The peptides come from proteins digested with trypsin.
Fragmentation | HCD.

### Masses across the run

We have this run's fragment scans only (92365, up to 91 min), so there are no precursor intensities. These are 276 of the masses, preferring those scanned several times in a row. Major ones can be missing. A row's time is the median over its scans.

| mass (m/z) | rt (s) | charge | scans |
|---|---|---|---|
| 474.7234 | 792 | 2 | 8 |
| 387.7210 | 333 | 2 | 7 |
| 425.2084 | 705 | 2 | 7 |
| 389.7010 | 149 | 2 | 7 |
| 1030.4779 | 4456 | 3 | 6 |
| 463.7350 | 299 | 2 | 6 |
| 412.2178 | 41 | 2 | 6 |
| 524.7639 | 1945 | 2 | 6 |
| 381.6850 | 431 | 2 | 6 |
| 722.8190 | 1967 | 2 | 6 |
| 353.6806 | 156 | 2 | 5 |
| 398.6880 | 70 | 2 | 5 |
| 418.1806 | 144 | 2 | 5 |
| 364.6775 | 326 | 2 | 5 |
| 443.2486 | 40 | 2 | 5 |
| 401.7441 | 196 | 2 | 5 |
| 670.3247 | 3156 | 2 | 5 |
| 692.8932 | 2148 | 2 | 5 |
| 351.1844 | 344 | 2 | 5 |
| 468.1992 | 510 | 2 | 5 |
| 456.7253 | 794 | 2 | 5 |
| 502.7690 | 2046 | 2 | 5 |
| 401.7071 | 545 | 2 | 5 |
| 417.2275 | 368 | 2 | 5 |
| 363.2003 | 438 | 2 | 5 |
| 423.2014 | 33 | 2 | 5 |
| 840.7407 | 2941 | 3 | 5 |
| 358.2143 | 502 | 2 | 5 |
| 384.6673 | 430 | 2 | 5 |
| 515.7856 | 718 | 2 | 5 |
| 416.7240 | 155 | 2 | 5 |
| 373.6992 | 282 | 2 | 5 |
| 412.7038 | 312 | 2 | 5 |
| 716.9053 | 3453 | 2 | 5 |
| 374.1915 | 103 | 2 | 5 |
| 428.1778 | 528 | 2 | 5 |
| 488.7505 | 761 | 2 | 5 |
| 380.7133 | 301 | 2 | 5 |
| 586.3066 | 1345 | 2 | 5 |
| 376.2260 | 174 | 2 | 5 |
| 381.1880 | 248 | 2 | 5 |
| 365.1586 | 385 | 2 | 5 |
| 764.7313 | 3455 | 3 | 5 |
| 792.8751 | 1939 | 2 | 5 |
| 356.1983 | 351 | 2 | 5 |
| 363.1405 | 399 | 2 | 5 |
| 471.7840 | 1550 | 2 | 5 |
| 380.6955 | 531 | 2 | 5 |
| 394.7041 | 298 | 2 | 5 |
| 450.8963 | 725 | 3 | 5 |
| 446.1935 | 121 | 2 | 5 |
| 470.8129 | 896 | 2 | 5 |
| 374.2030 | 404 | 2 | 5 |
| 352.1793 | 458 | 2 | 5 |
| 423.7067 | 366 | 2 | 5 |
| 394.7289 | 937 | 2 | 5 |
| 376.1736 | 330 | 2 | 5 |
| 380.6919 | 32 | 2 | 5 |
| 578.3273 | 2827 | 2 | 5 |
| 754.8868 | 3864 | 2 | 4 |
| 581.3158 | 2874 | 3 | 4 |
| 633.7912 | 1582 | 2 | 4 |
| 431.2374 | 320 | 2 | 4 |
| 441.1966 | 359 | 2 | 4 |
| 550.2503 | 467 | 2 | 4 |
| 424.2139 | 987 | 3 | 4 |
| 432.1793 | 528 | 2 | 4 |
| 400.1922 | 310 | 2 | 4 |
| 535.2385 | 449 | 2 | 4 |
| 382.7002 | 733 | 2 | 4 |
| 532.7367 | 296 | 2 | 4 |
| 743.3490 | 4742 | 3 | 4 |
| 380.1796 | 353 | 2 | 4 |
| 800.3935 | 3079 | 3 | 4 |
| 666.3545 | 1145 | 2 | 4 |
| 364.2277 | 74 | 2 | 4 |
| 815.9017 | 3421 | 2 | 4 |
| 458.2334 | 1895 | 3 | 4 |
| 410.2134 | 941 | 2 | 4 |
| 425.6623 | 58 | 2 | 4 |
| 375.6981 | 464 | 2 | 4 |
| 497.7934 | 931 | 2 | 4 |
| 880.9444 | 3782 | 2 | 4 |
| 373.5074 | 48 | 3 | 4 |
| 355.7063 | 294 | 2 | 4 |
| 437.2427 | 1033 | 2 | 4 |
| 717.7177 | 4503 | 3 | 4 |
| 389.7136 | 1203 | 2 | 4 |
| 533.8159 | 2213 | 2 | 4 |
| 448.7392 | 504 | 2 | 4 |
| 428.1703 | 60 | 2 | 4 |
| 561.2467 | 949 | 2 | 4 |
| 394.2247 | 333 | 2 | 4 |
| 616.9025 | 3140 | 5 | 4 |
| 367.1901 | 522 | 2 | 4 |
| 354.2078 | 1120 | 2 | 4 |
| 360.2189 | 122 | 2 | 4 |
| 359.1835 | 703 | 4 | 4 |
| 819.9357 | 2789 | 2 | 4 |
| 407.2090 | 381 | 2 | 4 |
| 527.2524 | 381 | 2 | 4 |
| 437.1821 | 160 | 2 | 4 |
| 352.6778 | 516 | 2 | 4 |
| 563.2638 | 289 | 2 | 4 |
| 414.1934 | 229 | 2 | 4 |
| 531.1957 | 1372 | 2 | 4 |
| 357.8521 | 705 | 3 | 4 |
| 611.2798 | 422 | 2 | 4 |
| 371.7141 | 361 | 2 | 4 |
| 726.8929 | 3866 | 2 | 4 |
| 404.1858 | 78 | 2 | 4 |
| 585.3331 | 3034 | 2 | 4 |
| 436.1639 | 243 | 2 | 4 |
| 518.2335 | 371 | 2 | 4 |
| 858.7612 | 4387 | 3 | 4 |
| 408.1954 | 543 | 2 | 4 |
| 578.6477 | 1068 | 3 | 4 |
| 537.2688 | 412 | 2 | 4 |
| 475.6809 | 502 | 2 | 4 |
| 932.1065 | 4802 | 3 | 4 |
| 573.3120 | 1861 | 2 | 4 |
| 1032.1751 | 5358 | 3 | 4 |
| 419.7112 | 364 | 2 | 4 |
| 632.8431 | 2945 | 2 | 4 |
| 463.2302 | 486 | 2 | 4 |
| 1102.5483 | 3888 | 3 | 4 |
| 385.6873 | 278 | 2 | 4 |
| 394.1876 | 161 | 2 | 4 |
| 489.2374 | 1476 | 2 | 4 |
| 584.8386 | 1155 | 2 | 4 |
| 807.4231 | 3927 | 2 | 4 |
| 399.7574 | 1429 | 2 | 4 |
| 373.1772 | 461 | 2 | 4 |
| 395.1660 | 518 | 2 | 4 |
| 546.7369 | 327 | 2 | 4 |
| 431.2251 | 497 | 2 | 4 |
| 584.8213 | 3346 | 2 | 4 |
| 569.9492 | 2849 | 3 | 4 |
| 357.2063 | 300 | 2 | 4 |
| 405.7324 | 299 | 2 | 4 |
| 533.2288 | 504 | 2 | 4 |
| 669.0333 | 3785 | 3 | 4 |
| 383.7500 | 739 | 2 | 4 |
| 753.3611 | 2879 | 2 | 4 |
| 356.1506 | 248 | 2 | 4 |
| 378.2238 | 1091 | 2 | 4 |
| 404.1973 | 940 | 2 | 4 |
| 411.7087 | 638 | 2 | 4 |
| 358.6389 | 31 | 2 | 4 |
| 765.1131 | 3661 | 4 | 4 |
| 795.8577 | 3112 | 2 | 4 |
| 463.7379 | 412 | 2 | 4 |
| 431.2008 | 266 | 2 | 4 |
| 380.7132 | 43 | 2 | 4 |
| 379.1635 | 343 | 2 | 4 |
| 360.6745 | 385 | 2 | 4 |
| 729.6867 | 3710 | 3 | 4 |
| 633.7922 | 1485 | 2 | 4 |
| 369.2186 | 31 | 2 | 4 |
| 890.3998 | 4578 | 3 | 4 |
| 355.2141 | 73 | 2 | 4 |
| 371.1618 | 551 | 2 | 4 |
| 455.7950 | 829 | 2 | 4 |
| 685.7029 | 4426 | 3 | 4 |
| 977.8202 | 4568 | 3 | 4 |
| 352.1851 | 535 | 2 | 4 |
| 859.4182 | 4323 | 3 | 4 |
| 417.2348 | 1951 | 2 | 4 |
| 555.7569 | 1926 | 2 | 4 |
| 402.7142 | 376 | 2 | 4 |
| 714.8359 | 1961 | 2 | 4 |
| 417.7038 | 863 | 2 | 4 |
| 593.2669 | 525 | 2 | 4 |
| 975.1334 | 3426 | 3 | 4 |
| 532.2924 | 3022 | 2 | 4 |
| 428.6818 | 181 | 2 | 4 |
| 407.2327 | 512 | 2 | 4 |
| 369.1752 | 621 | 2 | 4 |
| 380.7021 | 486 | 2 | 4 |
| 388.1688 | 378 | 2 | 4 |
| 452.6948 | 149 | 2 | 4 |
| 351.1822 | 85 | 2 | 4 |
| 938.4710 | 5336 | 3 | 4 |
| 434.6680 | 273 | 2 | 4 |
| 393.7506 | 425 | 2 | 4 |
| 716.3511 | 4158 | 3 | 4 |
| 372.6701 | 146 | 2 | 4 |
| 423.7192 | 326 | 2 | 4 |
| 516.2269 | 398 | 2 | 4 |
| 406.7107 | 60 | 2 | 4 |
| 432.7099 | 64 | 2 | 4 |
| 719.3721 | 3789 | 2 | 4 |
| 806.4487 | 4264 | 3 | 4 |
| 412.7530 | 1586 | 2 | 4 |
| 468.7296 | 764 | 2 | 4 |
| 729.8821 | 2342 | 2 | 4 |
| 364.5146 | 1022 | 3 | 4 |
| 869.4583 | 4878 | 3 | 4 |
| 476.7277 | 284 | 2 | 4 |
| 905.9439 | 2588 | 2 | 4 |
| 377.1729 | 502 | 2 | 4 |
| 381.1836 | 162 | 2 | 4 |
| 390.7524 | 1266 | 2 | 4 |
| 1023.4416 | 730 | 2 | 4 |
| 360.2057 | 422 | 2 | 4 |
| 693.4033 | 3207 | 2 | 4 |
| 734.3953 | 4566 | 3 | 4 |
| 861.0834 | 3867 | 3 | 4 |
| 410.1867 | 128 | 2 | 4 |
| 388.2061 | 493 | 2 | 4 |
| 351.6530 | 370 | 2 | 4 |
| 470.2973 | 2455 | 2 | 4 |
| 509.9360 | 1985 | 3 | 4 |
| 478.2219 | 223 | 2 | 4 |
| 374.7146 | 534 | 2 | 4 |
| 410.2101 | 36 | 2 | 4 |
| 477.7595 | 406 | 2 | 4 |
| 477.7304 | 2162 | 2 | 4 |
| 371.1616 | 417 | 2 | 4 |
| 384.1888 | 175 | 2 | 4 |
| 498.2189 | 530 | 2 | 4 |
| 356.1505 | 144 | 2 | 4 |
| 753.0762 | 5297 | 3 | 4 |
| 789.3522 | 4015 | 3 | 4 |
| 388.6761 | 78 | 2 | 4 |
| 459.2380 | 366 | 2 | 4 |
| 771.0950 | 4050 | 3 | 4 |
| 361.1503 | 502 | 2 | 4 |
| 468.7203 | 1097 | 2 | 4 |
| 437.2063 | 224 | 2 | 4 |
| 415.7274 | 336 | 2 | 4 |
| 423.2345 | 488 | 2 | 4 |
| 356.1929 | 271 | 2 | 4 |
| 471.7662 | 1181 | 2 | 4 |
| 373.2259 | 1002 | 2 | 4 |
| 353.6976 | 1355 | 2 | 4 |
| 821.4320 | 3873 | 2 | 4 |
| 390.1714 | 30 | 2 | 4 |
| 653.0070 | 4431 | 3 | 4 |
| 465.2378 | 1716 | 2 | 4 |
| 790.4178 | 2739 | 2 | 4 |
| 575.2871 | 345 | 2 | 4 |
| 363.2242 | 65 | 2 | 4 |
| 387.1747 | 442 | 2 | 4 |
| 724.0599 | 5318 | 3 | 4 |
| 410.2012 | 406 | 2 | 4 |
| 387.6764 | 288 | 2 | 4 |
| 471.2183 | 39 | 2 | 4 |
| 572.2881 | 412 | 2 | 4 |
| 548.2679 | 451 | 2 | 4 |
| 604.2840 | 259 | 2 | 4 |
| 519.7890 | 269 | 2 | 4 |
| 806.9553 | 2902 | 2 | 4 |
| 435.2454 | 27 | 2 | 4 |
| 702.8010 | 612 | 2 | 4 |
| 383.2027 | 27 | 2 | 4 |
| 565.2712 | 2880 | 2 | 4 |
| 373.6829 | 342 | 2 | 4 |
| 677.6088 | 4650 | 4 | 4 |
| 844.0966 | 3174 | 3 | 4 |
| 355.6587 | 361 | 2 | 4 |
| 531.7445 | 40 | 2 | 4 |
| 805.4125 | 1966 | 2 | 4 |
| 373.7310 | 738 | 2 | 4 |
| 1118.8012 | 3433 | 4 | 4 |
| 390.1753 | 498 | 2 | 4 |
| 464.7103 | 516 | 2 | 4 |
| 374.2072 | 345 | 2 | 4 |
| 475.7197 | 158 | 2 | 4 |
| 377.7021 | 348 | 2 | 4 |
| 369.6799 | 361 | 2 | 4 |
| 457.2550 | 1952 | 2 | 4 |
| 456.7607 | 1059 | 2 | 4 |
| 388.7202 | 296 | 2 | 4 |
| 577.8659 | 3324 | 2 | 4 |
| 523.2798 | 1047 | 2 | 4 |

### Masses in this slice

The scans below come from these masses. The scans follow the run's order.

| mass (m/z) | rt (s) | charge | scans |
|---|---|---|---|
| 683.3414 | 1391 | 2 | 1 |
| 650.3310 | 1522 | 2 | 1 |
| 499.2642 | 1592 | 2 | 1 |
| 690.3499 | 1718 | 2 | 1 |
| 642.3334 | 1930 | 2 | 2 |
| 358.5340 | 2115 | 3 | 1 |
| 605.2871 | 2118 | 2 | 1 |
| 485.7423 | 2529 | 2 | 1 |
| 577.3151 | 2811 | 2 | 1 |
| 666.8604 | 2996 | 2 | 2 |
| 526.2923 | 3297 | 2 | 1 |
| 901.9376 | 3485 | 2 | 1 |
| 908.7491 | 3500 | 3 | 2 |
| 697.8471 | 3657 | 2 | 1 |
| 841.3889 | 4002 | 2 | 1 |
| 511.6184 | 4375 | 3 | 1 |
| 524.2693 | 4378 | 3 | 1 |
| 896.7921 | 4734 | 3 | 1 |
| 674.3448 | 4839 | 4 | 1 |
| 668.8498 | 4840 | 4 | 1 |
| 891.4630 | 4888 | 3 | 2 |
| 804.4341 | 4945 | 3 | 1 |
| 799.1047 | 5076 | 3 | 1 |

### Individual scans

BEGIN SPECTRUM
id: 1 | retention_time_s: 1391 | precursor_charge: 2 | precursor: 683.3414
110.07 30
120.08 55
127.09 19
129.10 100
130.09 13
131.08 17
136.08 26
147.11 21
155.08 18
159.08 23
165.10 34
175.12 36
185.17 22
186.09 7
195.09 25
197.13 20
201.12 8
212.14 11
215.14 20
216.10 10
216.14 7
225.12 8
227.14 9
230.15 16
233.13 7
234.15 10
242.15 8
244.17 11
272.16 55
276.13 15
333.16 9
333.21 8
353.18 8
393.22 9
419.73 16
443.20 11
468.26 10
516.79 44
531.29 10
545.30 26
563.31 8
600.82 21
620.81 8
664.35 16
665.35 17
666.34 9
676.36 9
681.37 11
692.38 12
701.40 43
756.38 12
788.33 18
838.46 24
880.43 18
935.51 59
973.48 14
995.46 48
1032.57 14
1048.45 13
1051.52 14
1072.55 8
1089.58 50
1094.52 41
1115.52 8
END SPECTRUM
Fragment matches: [(147.11, "y1 +K"), (234.15, "y2 +S"), (333.21, "y3 +V"), (563.31, "y5 +TE"), (664.35, "y6 +T"), (880.43, "y8 +SE"), (995.46, "y9 +D"), (1094.52, "y10 +V"), (159.08, "b2 +SA"), (272.16, "b3 +I"), (129.10, "y1-H2O"), (130.09, "y1-NH3"), (216.14, "y2-H2O"), (545.30, "y5-H2O"), (131.08, "a2"), (244.17, "a3")]
Possible identities:
#1 SAIVDSETTEVSK 99%

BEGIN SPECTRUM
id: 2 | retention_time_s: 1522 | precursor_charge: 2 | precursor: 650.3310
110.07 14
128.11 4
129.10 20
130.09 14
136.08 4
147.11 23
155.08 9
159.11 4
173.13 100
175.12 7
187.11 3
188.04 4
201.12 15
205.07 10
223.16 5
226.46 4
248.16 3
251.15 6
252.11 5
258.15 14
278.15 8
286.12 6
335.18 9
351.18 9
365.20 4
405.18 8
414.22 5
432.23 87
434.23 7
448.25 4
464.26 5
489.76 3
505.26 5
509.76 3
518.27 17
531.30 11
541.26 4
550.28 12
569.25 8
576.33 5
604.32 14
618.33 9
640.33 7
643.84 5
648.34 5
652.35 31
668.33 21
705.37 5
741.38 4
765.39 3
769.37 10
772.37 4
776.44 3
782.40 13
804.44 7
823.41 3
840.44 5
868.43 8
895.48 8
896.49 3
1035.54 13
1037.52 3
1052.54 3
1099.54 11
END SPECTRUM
Fragment matches: [(147.11, "y1 +K"), (278.15, "y2 +M"), (335.18, "y3 +G"), (432.23, "y4 +P"), (531.30, "y5 +V"), (782.40, "y7 +NH"), (895.48, "y8 +I"), (448.25, "y8 2+"), (1099.54, "y10 +GM[Oxidation]"), (550.28, "y10 2+"), (201.12, "b2 +SI"), (258.15, "b3 +G"), (405.18, "b4 +M[Oxidation]"), (518.27, "b5 +I"), (769.37, "b7 +NH"), (868.43, "b8 +V"), (129.10, "y1-H2O"), (130.09, "y1-NH3"), (414.22, "y4-H2O"), (1035.54, "y10-CH4SO"), (705.37, "b7-CH4SO"), (804.44, "b8-CH4SO"), (173.13, "a2"), (840.44, "a8"), (618.33, "precursor-CH4SO 2+"), (155.08, "PG internal"), (205.07, "GM[Oxidation] internal"), (252.11, "NH internal"), (286.12, "PGM internal"), (351.18, "NHV internal"), (365.20, "INH internal"), (464.26, "INHV internal"), (110.07, "imm(H)")]
Possible identities:
#1 SIGM[Oxidation]INHVPGMK 99%

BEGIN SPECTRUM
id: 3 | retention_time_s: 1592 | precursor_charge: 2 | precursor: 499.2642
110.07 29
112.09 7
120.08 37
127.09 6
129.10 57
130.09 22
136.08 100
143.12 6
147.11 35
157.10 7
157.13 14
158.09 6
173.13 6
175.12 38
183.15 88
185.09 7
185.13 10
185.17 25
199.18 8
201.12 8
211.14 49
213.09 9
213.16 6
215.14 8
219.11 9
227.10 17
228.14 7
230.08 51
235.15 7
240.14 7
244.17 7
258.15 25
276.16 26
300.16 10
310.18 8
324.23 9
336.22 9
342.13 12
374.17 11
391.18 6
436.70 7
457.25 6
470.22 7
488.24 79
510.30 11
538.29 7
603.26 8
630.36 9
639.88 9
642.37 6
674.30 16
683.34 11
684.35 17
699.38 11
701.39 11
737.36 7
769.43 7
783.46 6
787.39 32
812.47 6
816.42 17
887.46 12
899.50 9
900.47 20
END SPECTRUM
Fragment matches: [(147.11, "y1 +K"), (276.16, "y2 +E"), (391.18, "y3 +D"), (488.24, "y4 +P"), (603.26, "y5 +D"), (674.30, "y6 +A"), (787.39, "y7 +L"), (900.47, "y8 +L"), (211.14, "b2 +PL"), (324.23, "b3 +L"), (129.10, "y1-H2O"), (130.09, "y1-NH3"), (258.15, "y2-H2O"), (470.22, "y4-H2O"), (183.15, "a2"), (300.16, "LAD internal"), (342.13, "PDE internal")]
Possible identities:
#1 PLLADPDEK 99%

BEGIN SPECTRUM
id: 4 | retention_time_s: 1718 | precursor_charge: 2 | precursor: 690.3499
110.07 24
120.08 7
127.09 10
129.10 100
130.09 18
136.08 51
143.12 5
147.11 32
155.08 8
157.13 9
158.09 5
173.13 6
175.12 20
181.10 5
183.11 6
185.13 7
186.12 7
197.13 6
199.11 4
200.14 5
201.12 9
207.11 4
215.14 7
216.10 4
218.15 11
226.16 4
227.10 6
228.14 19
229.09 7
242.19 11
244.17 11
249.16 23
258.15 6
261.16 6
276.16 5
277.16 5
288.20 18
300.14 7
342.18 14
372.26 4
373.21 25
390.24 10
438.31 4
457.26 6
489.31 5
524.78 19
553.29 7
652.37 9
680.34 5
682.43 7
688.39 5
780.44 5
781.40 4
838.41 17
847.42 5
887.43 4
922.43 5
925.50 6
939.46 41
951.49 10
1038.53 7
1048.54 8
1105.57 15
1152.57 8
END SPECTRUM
Fragment matches: [(175.12, "y1 +R"), (288.20, "y2 +L"), (680.34, "y5 +YND"), (838.41, "y7 +GT"), (939.46, "y8 +T"), (1038.53, "y9 +V"), (1152.57, "y10 +N"), (228.14, "b2 +IN"), (342.18, "b3 +N"), (158.09, "y1-NH3"), (922.43, "y8-NH3"), (200.14, "a2"), (258.15, "VTG internal"), (136.08, "imm(Y)")]
Possible identities:
#1 INNVTGTYNDLR 99%

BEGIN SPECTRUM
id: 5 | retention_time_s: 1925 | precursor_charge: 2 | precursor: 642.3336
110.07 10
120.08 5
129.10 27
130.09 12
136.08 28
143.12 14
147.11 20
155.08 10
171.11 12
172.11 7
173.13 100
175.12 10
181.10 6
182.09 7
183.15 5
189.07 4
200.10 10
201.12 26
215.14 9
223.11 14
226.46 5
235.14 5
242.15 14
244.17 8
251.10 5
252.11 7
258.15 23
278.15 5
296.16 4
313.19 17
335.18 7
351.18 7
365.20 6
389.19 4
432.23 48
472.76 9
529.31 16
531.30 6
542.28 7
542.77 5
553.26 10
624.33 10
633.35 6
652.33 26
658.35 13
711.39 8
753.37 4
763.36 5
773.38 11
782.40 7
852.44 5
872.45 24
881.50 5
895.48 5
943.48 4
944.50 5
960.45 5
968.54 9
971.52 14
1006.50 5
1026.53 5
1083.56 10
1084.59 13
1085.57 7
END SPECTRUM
Compared with scan 2, this peptide measures about 15.99 Da lighter. Recurring here: that scan's b3, y1, y2, y3, y4, y5, y7 and y8. Moved by the same mass, divided by the ion's charge: scan 2's b4 to 389.19, b7 to 753.37, b8 to 852.44, y10 to 1083.56, y10 2+ to 542.28.
Fragment matches: [(147.11, "y1 +K"), (278.15, "y2 +M"), (335.18, "y3 +G"), (432.23, "y4 +P"), (531.30, "y5 +V"), (782.40, "y7 +NH"), (895.48, "y8 +I"), (1026.53, "y9 +M"), (1083.56, "y10 +G"), (542.28, "y10 2+"), (201.12, "b2 +SI"), (258.15, "b3 +G"), (389.19, "b4 +M"), (753.37, "b7 +INH"), (852.44, "b8 +V"), (129.10, "y1-H2O"), (130.09, "y1-NH3"), (173.13, "a2"), (143.12, "IG-CO internal"), (155.08, "PG internal"), (171.11, "IG internal"), (189.07, "GM internal"), (252.11, "NH internal"), (351.18, "NHV internal"), (365.20, "INH internal"), (110.07, "imm(H)")]
Possible identities:
#1 SIGMINHVPGMK 99%

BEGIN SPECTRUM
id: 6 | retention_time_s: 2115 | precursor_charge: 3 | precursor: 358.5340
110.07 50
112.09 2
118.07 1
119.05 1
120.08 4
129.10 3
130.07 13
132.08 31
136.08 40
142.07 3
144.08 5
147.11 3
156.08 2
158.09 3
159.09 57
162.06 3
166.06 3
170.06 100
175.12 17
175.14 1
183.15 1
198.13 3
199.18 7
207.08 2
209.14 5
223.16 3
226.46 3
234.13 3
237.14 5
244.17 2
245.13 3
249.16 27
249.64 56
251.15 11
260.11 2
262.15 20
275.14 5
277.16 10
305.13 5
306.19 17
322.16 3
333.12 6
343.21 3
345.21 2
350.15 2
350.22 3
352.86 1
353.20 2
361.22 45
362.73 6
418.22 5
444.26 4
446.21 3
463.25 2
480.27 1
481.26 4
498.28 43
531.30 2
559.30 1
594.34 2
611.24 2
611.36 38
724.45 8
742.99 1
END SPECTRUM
Fragment matches: [(175.12, "y1 +R"), (262.15, "y2 +S"), (361.22, "y3 +V"), (498.28, "y4 +H"), (249.64, "y4 2+"), (611.36, "y5 +L"), (306.19, "y5 2+"), (724.45, "y6 +L"), (362.73, "y6 2+"), (444.26, "y7 2+ +Y"), (350.15, "b2 +WY"), (158.09, "y1-NH3"), (245.13, "y2-NH3"), (343.21, "y3-H2O"), (480.27, "y4-H2O"), (481.26, "y4-NH3"), (594.34, "y5-NH3"), (322.16, "a2"), (352.86, "precursor-NH3 3+"), (209.14, "HV-CO internal"), (223.16, "LH-CO internal"), (237.14, "HV internal"), (249.16, "YL-CO internal"), (251.15, "LH internal"), (277.16, "YL internal"), (350.22, "LHV internal"), (110.07, "imm(H)"), (112.09, "imm(R-NH3)"), (136.08, "imm(Y)"), (159.09, "imm(W)")]
Possible identities:
#1 WYLLHVSR 99%

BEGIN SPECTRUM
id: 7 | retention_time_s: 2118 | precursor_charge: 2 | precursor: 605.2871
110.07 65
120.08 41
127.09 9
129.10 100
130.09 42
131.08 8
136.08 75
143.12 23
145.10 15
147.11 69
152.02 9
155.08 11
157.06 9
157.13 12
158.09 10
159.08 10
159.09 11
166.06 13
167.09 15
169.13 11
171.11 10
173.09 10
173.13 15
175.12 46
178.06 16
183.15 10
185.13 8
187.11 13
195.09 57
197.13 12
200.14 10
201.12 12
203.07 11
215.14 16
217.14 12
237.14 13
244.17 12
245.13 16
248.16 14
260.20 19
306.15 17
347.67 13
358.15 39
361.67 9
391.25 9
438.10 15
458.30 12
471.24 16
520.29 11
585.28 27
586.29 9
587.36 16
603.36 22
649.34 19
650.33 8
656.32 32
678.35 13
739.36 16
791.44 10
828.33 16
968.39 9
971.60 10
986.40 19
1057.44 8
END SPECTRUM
Fragment matches: [(147.11, "y1 +K"), (678.35, "y6"), (791.44, "y7 +I"), (203.07, "b2 +SD"), (129.10, "y1-H2O"), (130.09, "y1-NH3")]
Possible identities:
#1 SDSEIIDATMK 90%

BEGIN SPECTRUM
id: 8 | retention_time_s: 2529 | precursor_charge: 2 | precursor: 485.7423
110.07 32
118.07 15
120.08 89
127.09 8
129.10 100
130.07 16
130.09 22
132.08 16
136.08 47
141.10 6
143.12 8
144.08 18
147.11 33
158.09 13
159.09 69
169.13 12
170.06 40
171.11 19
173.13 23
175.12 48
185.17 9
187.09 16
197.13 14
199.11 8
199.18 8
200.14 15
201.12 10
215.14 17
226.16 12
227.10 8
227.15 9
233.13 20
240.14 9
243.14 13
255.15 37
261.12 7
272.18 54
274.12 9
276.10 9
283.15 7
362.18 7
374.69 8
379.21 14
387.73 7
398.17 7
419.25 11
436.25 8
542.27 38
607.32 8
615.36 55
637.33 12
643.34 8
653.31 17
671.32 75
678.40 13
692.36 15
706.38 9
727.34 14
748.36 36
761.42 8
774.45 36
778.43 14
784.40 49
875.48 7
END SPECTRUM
Fragment matches: [(175.12, "y1 +R"), (379.21, "y3 +GF"), (542.27, "y4 +Y"), (671.32, "y5 +E"), (784.40, "y6 +I"), (158.09, "y1-NH3"), (362.18, "y3-NH3"), (653.31, "y5-H2O"), (272.18, "a2"), (120.08, "imm(F)"), (136.08, "imm(Y)"), (159.09, "imm(W)")]
Possible identities:
#1 WIEYGFR 95%

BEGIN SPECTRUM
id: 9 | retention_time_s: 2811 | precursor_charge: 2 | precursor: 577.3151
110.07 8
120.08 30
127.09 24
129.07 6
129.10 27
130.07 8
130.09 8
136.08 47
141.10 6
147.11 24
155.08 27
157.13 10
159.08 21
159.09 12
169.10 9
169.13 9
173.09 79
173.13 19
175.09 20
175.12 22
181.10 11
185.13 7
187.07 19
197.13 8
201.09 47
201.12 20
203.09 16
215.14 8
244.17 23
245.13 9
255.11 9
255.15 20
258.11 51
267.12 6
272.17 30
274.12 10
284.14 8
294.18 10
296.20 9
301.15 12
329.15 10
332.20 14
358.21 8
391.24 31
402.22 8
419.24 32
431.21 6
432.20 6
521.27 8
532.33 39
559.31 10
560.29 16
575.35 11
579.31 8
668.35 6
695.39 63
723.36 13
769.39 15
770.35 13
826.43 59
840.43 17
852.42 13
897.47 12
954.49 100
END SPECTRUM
Fragment matches: [(147.11, "y1 +K"), (244.17, "y2 +P"), (358.21, "y3 +N"), (521.27, "y4 +Y"), (668.35, "y5 +F"), (769.39, "y6 +T"), (840.43, "y7 +A"), (201.12, "b2 +LS"), (129.10, "y1-H2O"), (130.09, "y1-NH3"), (296.20, "b3-H2O"), (173.13, "a2"), (120.08, "imm(F)"), (136.08, "imm(Y)")]
Possible identities:
#1 LSIATFYNPK 99%
Probable second peptide in the scan: AEGAMYLFPR (2+), giving y1 175.12, b2 201.09, b3 258.11, y2 272.17, b4 329.15, y3 419.24, y4 532.33, y5 695.39, y6 826.43, y7 897.47, y8 954.49

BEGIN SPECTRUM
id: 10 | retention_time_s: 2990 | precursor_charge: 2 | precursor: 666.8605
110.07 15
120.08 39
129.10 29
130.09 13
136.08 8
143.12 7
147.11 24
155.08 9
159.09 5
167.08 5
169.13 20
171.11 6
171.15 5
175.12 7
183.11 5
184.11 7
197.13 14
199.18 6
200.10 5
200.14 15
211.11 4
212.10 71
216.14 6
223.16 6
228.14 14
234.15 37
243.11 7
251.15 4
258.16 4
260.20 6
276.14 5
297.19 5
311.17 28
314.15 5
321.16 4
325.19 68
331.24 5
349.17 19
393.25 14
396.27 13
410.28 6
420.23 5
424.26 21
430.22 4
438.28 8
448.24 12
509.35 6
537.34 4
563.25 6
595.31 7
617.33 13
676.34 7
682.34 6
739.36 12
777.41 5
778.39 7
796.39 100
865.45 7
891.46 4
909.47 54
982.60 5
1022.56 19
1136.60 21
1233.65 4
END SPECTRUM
Fragment matches: [(147.11, "y1 +K"), (234.15, "y2 +S"), (349.17, "y3 +D"), (595.31, "y5 +FV"), (682.34, "y6 +S"), (739.36, "y7 +G"), (796.39, "y8 +G"), (909.47, "y9 +I"), (1022.56, "y10 +L"), (1136.60, "y11 +N"), (1233.65, "y12 +P"), (617.33, "y12 2+"), (197.13, "b2 +VP"), (311.17, "b3 +N"), (424.26, "b4 +L"), (537.34, "b5 +I"), (129.10, "y1-H2O"), (130.09, "y1-NH3"), (216.14, "y2-H2O"), (891.46, "y9-H2O"), (169.13, "a2"), (509.35, "a5"), (143.12, "IG-CO internal"), (171.11, "IG internal"), (184.11, "PN-CO internal"), (200.14, "NL-CO internal"), (212.10, "PN internal"), (228.14, "NL internal"), (325.19, "PNL internal"), (438.28, "PNLI internal"), (120.08, "imm(F)")]
Possible identities:
#1 VPNLIGGSFVDSK 99%

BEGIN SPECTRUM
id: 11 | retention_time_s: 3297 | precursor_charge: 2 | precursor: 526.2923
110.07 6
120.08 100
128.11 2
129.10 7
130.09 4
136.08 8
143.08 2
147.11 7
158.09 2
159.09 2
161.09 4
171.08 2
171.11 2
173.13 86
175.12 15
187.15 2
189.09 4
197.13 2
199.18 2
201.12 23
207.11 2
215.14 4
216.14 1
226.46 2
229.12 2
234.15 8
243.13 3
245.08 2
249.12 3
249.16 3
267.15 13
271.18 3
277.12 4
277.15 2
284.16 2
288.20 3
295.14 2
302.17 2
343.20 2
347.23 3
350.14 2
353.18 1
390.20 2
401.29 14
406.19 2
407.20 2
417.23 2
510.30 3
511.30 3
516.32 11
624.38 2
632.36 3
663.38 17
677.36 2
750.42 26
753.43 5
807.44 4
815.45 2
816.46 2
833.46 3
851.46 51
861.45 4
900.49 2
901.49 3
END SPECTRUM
Fragment matches: [(175.12, "y1 +R"), (288.20, "y2 +L"), (401.29, "y3 +L"), (516.32, "y4 +D"), (663.38, "y5 +F"), (750.42, "y6 +S"), (851.46, "y7 +T"), (201.12, "b2 +SL"), (302.17, "b3 +T"), (158.09, "y1-NH3"), (271.18, "y2-NH3"), (833.46, "y7-H2O"), (417.23, "y7-H2O 2+"), (284.16, "b3-H2O"), (173.13, "a2"), (161.09, "TS-CO internal"), (171.08, "TS-H2O internal"), (187.15, "LT-CO internal"), (189.09, "TS internal"), (197.13, "LT-H2O internal"), (215.14, "LT internal"), (229.12, "DL internal"), (350.14, "SFD internal"), (120.08, "imm(F)")]
Possible identities:
#1 SLTSFDLLR 99%

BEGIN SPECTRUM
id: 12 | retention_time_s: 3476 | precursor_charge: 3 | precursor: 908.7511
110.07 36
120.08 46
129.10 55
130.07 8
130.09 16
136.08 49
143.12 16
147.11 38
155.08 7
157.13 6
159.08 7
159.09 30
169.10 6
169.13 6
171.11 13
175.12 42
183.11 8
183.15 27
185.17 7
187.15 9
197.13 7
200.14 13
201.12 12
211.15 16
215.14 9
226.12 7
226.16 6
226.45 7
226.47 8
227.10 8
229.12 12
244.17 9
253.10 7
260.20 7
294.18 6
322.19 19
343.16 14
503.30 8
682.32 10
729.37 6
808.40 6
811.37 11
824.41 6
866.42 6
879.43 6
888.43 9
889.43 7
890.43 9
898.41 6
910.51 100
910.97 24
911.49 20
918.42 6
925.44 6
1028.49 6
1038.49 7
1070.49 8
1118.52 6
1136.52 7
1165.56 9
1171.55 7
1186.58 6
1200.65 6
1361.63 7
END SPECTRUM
Fragment matches: [(175.12, "y1 +R"), (322.19, "y2 +F"), (682.32, "y6"), (811.37, "y7 +E"), (1118.52, "y10 +GHI"), (1361.63, "y12 +NE"), (1070.49, "y19 2+"), (229.12, "b2 +LD"), (343.16, "b3 +N"), (918.42, "y16-NH3 2+"), (201.12, "a2"), (110.07, "imm(H)"), (120.08, "imm(F)"), (136.08, "imm(Y)")]
Possible identities:
#1 LDNIEDTAQSYLNEGHIEASSDFR 90%

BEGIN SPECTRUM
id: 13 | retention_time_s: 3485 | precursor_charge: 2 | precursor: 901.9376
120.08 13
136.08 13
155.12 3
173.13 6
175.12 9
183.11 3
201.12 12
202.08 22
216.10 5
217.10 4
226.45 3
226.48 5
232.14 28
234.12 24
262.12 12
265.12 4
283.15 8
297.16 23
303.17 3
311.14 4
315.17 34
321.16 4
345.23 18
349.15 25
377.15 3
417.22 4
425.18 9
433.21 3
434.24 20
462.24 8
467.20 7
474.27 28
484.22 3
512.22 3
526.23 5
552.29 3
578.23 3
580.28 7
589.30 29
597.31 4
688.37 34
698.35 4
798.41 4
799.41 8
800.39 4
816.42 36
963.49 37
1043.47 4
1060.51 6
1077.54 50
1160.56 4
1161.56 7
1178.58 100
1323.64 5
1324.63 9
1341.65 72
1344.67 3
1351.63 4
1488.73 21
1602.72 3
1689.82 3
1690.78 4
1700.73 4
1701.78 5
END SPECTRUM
Fragment matches: [(175.12, "y1 +R"), (232.14, "y2 +G"), (345.23, "y3 +I"), (474.27, "y4 +E"), (589.30, "y5 +D"), (688.37, "y6 +V"), (816.42, "y7 +Q"), (963.49, "y8 +F"), (1077.54, "y9 +N"), (1178.58, "y10 +T"), (1341.65, "y11 +Y"), (1488.73, "y12 +F"), (201.12, "b2 +IS"), (315.17, "b3 +N"), (462.24, "b4 +F"), (798.41, "y7-H2O"), (799.41, "y7-NH3"), (1060.51, "y9-NH3"), (1161.56, "y10-NH3"), (1323.64, "y11-H2O"), (1324.63, "y11-NH3"), (183.11, "b2-H2O"), (297.16, "b3-H2O"), (173.13, "a2"), (434.24, "a4"), (202.08, "SN internal"), (216.10, "TN internal"), (234.12, "NF-CO internal"), (262.12, "NF internal"), (265.12, "YT internal"), (283.15, "FY-CO internal"), (311.14, "FY internal"), (349.15, "SNF internal"), (425.18, "NFY internal"), (512.22, "SNFY internal"), (526.23, "NFYT internal"), (120.08, "imm(F)"), (136.08, "imm(Y)")]
Possible identities:
#1 ISNFYTNFQVDEIGR 99%

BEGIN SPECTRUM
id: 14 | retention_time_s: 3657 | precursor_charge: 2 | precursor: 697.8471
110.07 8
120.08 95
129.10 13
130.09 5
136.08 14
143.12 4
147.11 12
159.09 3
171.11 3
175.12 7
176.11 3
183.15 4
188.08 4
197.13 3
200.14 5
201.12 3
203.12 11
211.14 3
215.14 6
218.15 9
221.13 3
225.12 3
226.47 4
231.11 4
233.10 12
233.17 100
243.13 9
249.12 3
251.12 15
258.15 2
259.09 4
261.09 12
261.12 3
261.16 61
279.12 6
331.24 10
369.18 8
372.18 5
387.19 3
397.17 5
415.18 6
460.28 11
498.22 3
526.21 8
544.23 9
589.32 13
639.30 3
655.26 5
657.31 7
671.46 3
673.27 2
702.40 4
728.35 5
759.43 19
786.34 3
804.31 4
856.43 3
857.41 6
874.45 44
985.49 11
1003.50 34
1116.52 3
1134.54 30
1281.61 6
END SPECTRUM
Fragment matches: [(147.11, "y1 +K"), (218.15, "y2 +A"), (331.24, "y3 +L"), (460.28, "y4 +E"), (589.32, "y5 +E"), (702.40, "y6 +I"), (759.43, "y7 +G"), (874.45, "y8 +N[Deamidated]"), (1003.50, "y9 +E"), (1134.54, "y10 +M"), (1281.61, "y11 +F"), (261.16, "b2 +LF"), (129.10, "y1-H2O"), (130.09, "y1-NH3"), (200.14, "y2-H2O"), (201.12, "y2-NH3"), (985.49, "y9-H2O"), (233.17, "a2"), (143.12, "GI-CO internal"), (171.11, "GI internal"), (215.14, "IE-CO internal"), (225.12, "IE-H2O internal"), (233.10, "ME-CO internal"), (243.13, "IE internal"), (251.12, "FM-CO internal"), (259.09, "EE internal"), (261.09, "ME internal"), (279.12, "FM internal"), (372.18, "IEE internal"), (415.18, "EN[Deamidated]GI internal"), (120.08, "imm(F)")]
Possible identities:
#1 LFMEN[Deamidated]GIEELAK 99%

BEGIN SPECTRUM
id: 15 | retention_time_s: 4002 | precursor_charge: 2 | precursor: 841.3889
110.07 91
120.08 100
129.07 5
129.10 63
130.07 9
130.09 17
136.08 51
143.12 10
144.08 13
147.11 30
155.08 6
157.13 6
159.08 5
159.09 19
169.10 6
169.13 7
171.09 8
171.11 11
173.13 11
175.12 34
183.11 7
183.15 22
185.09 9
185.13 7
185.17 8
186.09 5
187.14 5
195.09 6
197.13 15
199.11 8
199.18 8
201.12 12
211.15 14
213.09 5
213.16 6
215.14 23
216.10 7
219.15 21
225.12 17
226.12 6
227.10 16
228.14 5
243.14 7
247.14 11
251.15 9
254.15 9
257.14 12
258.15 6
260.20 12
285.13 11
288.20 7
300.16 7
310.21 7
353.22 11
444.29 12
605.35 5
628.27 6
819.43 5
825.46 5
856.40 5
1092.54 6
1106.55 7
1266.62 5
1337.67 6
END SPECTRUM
Fragment matches: -
Possible identities: no reliable match

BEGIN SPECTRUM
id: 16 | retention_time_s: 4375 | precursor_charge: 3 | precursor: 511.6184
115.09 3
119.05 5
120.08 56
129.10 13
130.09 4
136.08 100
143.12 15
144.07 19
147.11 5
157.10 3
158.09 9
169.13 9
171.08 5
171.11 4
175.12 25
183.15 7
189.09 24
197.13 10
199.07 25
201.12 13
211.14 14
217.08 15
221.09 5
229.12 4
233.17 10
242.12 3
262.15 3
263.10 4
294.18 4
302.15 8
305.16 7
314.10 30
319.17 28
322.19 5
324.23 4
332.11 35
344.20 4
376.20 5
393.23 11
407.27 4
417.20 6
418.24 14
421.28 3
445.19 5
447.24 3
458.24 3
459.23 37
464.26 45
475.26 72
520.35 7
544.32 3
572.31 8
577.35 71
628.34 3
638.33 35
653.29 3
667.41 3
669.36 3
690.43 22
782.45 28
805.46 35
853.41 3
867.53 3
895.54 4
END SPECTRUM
Fragment matches: [(175.12, "y1 +R"), (262.15, "y2 +S"), (319.17, "y3 +G"), (418.24, "y4 +V"), (475.26, "y5 +G"), (638.33, "y6 +Y"), (211.14, "b2 +IP"), (324.23, "b3 +I"), (421.28, "b4 +P"), (520.35, "b5 +V"), (667.41, "b6 +F"), (782.45, "b7 +D"), (895.54, "b8 +I"), (158.09, "y1-NH3"), (302.15, "y3-NH3"), (458.24, "y5-NH3"), (183.15, "a2"), (129.10, "GV-CO internal"), (157.10, "GV internal"), (169.13, "PV-CO internal"), (197.13, "PV internal"), (201.12, "DI-CO internal"), (221.09, "YG internal"), (229.12, "DI internal"), (263.10, "FD internal"), (344.20, "PVF internal"), (407.27, "PIPV internal"), (459.23, "PVFD internal"), (572.31, "PVFDI internal"), (669.36, "PIPVFD internal"), (120.08, "imm(F)"), (136.08, "imm(Y)")]
Possible identities:
#1 IPIPVFDIYGVGSR 99%

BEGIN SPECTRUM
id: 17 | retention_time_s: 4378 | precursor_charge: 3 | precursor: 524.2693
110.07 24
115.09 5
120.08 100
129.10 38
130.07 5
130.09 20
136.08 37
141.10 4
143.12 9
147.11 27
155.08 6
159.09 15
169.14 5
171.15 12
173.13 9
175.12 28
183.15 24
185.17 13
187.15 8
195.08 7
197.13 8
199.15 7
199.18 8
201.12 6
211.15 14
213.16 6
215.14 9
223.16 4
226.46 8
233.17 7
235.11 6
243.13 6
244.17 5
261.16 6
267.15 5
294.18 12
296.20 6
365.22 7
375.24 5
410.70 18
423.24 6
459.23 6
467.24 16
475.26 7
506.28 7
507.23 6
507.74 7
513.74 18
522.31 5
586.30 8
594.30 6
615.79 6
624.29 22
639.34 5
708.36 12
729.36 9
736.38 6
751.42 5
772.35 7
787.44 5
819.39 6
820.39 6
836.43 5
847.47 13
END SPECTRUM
Fragment matches: [(175.12, "y1 +R"), (475.26, "y5"), (624.29, "y11 2+"), (729.36, "y13 2+ +PI"), (211.15, "b2 +IP"), (820.39, "b7"), (183.15, "a2"), (120.08, "imm(F)"), (136.08, "imm(Y)")]
Possible identities:
#1 IPIPVFDIYGVGSR and a calcium ion in place of two protons (+37.947 Da), position not fixed by the fragments 40%

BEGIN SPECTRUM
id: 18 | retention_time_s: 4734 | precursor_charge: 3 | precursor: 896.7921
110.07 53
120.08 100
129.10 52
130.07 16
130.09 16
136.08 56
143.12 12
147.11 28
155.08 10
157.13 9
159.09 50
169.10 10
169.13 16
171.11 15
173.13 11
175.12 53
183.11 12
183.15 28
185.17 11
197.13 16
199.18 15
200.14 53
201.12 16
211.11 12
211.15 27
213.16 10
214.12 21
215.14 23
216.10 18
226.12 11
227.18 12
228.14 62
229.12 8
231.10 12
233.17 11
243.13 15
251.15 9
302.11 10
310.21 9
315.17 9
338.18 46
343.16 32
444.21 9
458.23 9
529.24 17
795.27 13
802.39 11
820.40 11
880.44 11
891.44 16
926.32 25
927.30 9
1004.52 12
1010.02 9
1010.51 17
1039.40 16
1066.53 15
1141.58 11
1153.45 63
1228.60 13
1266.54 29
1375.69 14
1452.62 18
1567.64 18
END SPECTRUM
Fragment matches: [(175.12, "y1 +R"), (820.40, "y6"), (891.44, "y7 +A"), (1004.52, "y8 +L"), (1141.58, "y9 +H"), (1228.60, "y10 +S"), (1375.69, "y11 +F"), (1010.02, "y18 2+"), (214.12, "b2 +VN"), (315.17, "b3 +T"), (444.21, "b4 +E"), (802.39, "y6-H2O"), (338.18, "SHL internal"), (458.23, "NTEI internal"), (110.07, "imm(H)"), (120.08, "imm(F)"), (159.09, "imm(W)")]
Possible identities:
#1 VNTEILGVSVDSVFSHLAW[Oxidation]VQTDR 70%

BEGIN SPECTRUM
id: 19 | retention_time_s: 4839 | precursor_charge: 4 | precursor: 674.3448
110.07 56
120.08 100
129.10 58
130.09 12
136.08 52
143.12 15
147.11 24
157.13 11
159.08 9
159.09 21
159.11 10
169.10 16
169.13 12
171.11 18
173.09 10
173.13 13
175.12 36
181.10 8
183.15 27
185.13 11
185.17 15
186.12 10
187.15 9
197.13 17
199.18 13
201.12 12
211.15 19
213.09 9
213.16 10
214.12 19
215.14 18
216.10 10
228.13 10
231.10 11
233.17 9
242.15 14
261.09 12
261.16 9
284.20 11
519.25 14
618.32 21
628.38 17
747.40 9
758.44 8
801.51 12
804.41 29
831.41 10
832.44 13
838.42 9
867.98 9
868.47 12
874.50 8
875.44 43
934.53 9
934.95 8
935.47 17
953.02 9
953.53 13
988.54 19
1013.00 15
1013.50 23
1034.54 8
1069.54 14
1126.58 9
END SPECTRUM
Fragment matches: -
Possible identities: none found

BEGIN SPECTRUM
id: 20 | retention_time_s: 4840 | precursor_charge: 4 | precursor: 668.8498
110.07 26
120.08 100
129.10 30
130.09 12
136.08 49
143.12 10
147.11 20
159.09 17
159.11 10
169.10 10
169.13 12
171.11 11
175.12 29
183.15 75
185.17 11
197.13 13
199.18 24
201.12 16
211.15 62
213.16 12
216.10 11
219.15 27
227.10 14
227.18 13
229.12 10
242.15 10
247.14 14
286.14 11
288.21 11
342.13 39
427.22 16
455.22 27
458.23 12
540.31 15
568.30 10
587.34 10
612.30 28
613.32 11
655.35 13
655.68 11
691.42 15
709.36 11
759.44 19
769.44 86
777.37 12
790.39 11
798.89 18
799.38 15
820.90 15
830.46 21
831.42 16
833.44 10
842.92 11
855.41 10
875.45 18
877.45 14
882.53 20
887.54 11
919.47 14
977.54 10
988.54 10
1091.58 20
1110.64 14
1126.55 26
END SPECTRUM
Fragment matches: [(175.12, "y1 +R"), (875.45, "y7"), (988.54, "y8 +L"), (842.92, "b16 2+"), (110.07, "imm(H)"), (120.08, "imm(F)"), (159.09, "imm(W)")]
Possible identities:
#1 VNTEILGVSVDSVFSHLAWVQTDR 60%

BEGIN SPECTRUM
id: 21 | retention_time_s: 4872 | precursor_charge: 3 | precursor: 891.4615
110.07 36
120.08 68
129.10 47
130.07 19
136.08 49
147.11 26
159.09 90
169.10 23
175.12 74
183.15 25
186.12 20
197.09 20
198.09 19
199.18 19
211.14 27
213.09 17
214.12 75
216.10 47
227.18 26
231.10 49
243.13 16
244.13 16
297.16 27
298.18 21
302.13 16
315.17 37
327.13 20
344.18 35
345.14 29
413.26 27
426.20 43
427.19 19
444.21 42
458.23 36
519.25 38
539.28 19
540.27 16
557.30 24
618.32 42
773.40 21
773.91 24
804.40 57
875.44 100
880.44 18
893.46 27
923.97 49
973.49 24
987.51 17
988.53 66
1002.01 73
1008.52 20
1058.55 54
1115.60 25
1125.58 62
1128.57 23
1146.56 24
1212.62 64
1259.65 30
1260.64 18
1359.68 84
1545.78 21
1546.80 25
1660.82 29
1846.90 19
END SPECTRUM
Fragment matches: [(175.12, "y1 +R"), (519.25, "y4 +QTD"), (618.32, "y5 +V"), (804.40, "y6 +W"), (875.44, "y7 +A"), (988.53, "y8 +L"), (1125.58, "y9 +H"), (1212.62, "y10 +S"), (1359.68, "y11 +F"), (1545.78, "y13 +SV"), (773.40, "y13 2+"), (1660.82, "y14 +D"), (880.44, "y15 2+ +V"), (1846.90, "y16 +S"), (923.97, "y16 2+"), (973.49, "y17 2+ +V"), (1002.01, "y18 2+ +G"), (1058.55, "y19 2+ +L"), (214.12, "b2 +VN"), (315.17, "b3 +T"), (444.21, "b4 +E"), (557.30, "b5 +I"), (197.09, "b2-NH3"), (297.16, "b3-H2O"), (426.20, "b4-H2O"), (427.19, "b4-NH3"), (539.28, "b5-H2O"), (540.27, "b5-NH3"), (186.12, "a2"), (198.09, "NT-H2O internal"), (199.18, "IL-CO internal"), (213.09, "TE-H2O internal"), (216.10, "NT internal"), (227.18, "IL internal"), (231.10, "TE internal"), (243.13, "EI internal"), (244.13, "GVS internal"), (302.13, "SVD internal"), (327.13, "NTE-H2O internal"), (344.18, "TEI internal"), (345.14, "NTE internal"), (458.23, "NTEI internal"), (110.07, "imm(H)"), (120.08, "imm(F)"), (159.09, "imm(W)"), (1546.80, "y13 13C")]
Possible identities:
#1 VNTEILGVSVDSVFSHLAWVQTDR 99%

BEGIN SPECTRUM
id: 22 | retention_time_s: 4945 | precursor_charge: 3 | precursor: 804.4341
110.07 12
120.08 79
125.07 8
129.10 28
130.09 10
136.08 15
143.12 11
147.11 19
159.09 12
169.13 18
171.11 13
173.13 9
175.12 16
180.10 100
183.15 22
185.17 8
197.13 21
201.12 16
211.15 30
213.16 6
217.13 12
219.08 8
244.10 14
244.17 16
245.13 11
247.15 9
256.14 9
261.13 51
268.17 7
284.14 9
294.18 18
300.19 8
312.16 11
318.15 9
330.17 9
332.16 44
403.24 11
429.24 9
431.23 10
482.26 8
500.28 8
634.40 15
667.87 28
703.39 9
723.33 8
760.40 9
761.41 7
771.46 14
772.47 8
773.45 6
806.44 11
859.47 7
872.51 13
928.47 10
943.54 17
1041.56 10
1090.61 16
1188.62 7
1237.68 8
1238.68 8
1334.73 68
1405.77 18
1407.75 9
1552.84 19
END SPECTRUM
Fragment matches: [(147.11, "y1 +K"), (294.18, "y2 +F"), (634.40, "y6"), (771.46, "y7 +H"), (872.51, "y8 +T"), (943.54, "y9 +A"), (1090.61, "y10 +F"), (1237.68, "y11 +F"), (1334.73, "y12 +P"), (667.87, "y12 2+"), (1405.77, "y13 +A"), (703.39, "y13 2+"), (1552.84, "y14 +F"), (261.13, "b2 +LM[Oxidation]"), (332.16, "b3 +A"), (431.23, "b4 +V"), (760.40, "b7 +ESL"), (859.47, "b8 +V"), (129.10, "y1-H2O"), (130.09, "y1-NH3"), (197.13, "b2-CH4SO"), (268.17, "b3-CH4SO"), (403.24, "a4"), (143.12, "AV-CO internal"), (171.11, "AV internal"), (173.13, "SL-CO internal"), (185.17, "LV-CO internal"), (201.12, "SL internal"), (213.16, "LV internal"), (217.13, "PF-CO internal"), (219.08, "M[Oxidation]A internal"), (245.13, "PF internal"), (247.15, "VF internal"), (300.19, "SLV internal"), (312.16, "ESL-H2O internal"), (330.17, "ESL internal"), (429.24, "VESL internal"), (110.07, "imm(H)"), (120.08, "imm(F)"), (1238.68, "y11 13C")]
Possible identities:
#1 LM[Oxidation]AVESLVFAPFFATHGGLLFK 50%
#2 LM[Oxidation]AVESLVFAPFFATHGGILFK 50%

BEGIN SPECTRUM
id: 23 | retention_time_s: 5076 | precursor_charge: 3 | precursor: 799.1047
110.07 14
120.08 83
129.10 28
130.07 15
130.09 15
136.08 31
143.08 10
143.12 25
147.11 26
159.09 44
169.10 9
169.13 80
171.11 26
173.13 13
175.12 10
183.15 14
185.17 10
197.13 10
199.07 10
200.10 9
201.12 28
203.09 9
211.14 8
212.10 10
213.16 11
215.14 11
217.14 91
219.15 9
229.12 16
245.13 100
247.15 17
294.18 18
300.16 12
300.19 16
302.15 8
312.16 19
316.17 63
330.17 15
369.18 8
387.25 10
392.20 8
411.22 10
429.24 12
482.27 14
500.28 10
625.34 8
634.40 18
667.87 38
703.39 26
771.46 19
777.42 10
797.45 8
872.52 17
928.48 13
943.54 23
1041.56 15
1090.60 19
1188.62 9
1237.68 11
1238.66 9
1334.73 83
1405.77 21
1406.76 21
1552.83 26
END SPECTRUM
Fragment matches: [(147.11, "y1 +K"), (294.18, "y2 +F"), (634.40, "y6"), (771.46, "y7 +H"), (943.54, "y9 +AT"), (1090.60, "y10 +F"), (1237.68, "y11 +F"), (1334.73, "y12 +P"), (667.87, "y12 2+"), (1405.77, "y13 +A"), (703.39, "y13 2+"), (1552.83, "y14 +F"), (245.13, "b2 +LM"), (316.17, "b3 +A"), (129.10, "y1-H2O"), (130.09, "y1-NH3"), (217.14, "a2"), (143.12, "AV-CO internal"), (169.10, "AP internal"), (171.11, "AV internal"), (173.13, "SL-CO internal"), (185.17, "LV-CO internal"), (201.12, "SL internal"), (203.09, "MA internal"), (213.16, "LV internal"), (229.12, "VE internal"), (247.15, "VF internal"), (300.19, "SLV internal"), (302.15, "MAV internal"), (312.16, "ESL-H2O internal"), (330.17, "ESL internal"), (392.20, "PFF internal"), (110.07, "imm(H)"), (120.08, "imm(F)")]
Possible identities:
#1 LMAVESLVFAPFFATHGGLLFK 50%
#2 LMAVESLVFAPFFATHGGILFK 50%

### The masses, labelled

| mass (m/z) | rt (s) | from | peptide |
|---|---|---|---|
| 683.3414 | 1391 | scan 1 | SAIVDSETTEVSK |
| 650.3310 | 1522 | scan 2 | SIGM[Oxidation]INHVPGMK |
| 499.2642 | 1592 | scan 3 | PLLADPDEK |
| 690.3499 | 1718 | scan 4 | INNVTGTYNDLR |
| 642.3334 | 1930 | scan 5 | SIGMINHVPGMK |
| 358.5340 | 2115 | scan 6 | WYLLHVSR |
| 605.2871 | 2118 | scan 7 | SDSEIIDATMK |
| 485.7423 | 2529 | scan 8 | WIEYGFR |
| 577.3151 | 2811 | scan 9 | LSIATFYNPK |
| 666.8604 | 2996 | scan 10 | VPNLIGGSFVDSK |
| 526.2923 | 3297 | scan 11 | SLTSFDLLR |
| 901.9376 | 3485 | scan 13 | ISNFYTNFQVDEIGR |
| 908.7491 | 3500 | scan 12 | LDNIEDTAQSYLNEGHIEASSDFR |
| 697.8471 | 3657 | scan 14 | LFMEN[Deamidated]GIEELAK |
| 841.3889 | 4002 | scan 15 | unlabelled |
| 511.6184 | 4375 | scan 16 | IPIPVFDIYGVGSR |
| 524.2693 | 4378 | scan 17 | IPIPVFDIYGVGSR and a calcium ion in place of two protons (+37.947 Da), position not fixed by the fragments (only a guess) |
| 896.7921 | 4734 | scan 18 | VNTEILGVSVDSVFSHLAW[Oxidation]VQTDR (uncertain) |
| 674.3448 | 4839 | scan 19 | unlabelled |
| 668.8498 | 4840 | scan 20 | VNTEILGVSVDSVFSHLAWVQTDR (uncertain) |
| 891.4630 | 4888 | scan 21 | VNTEILGVSVDSVFSHLAWVQTDR |
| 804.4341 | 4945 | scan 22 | LM[Oxidation]AVESLVFAPFFATHGGLLFK (I or L uncertain) |
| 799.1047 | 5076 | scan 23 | LMAVESLVFAPFFATHGGLLFK (I or L uncertain) |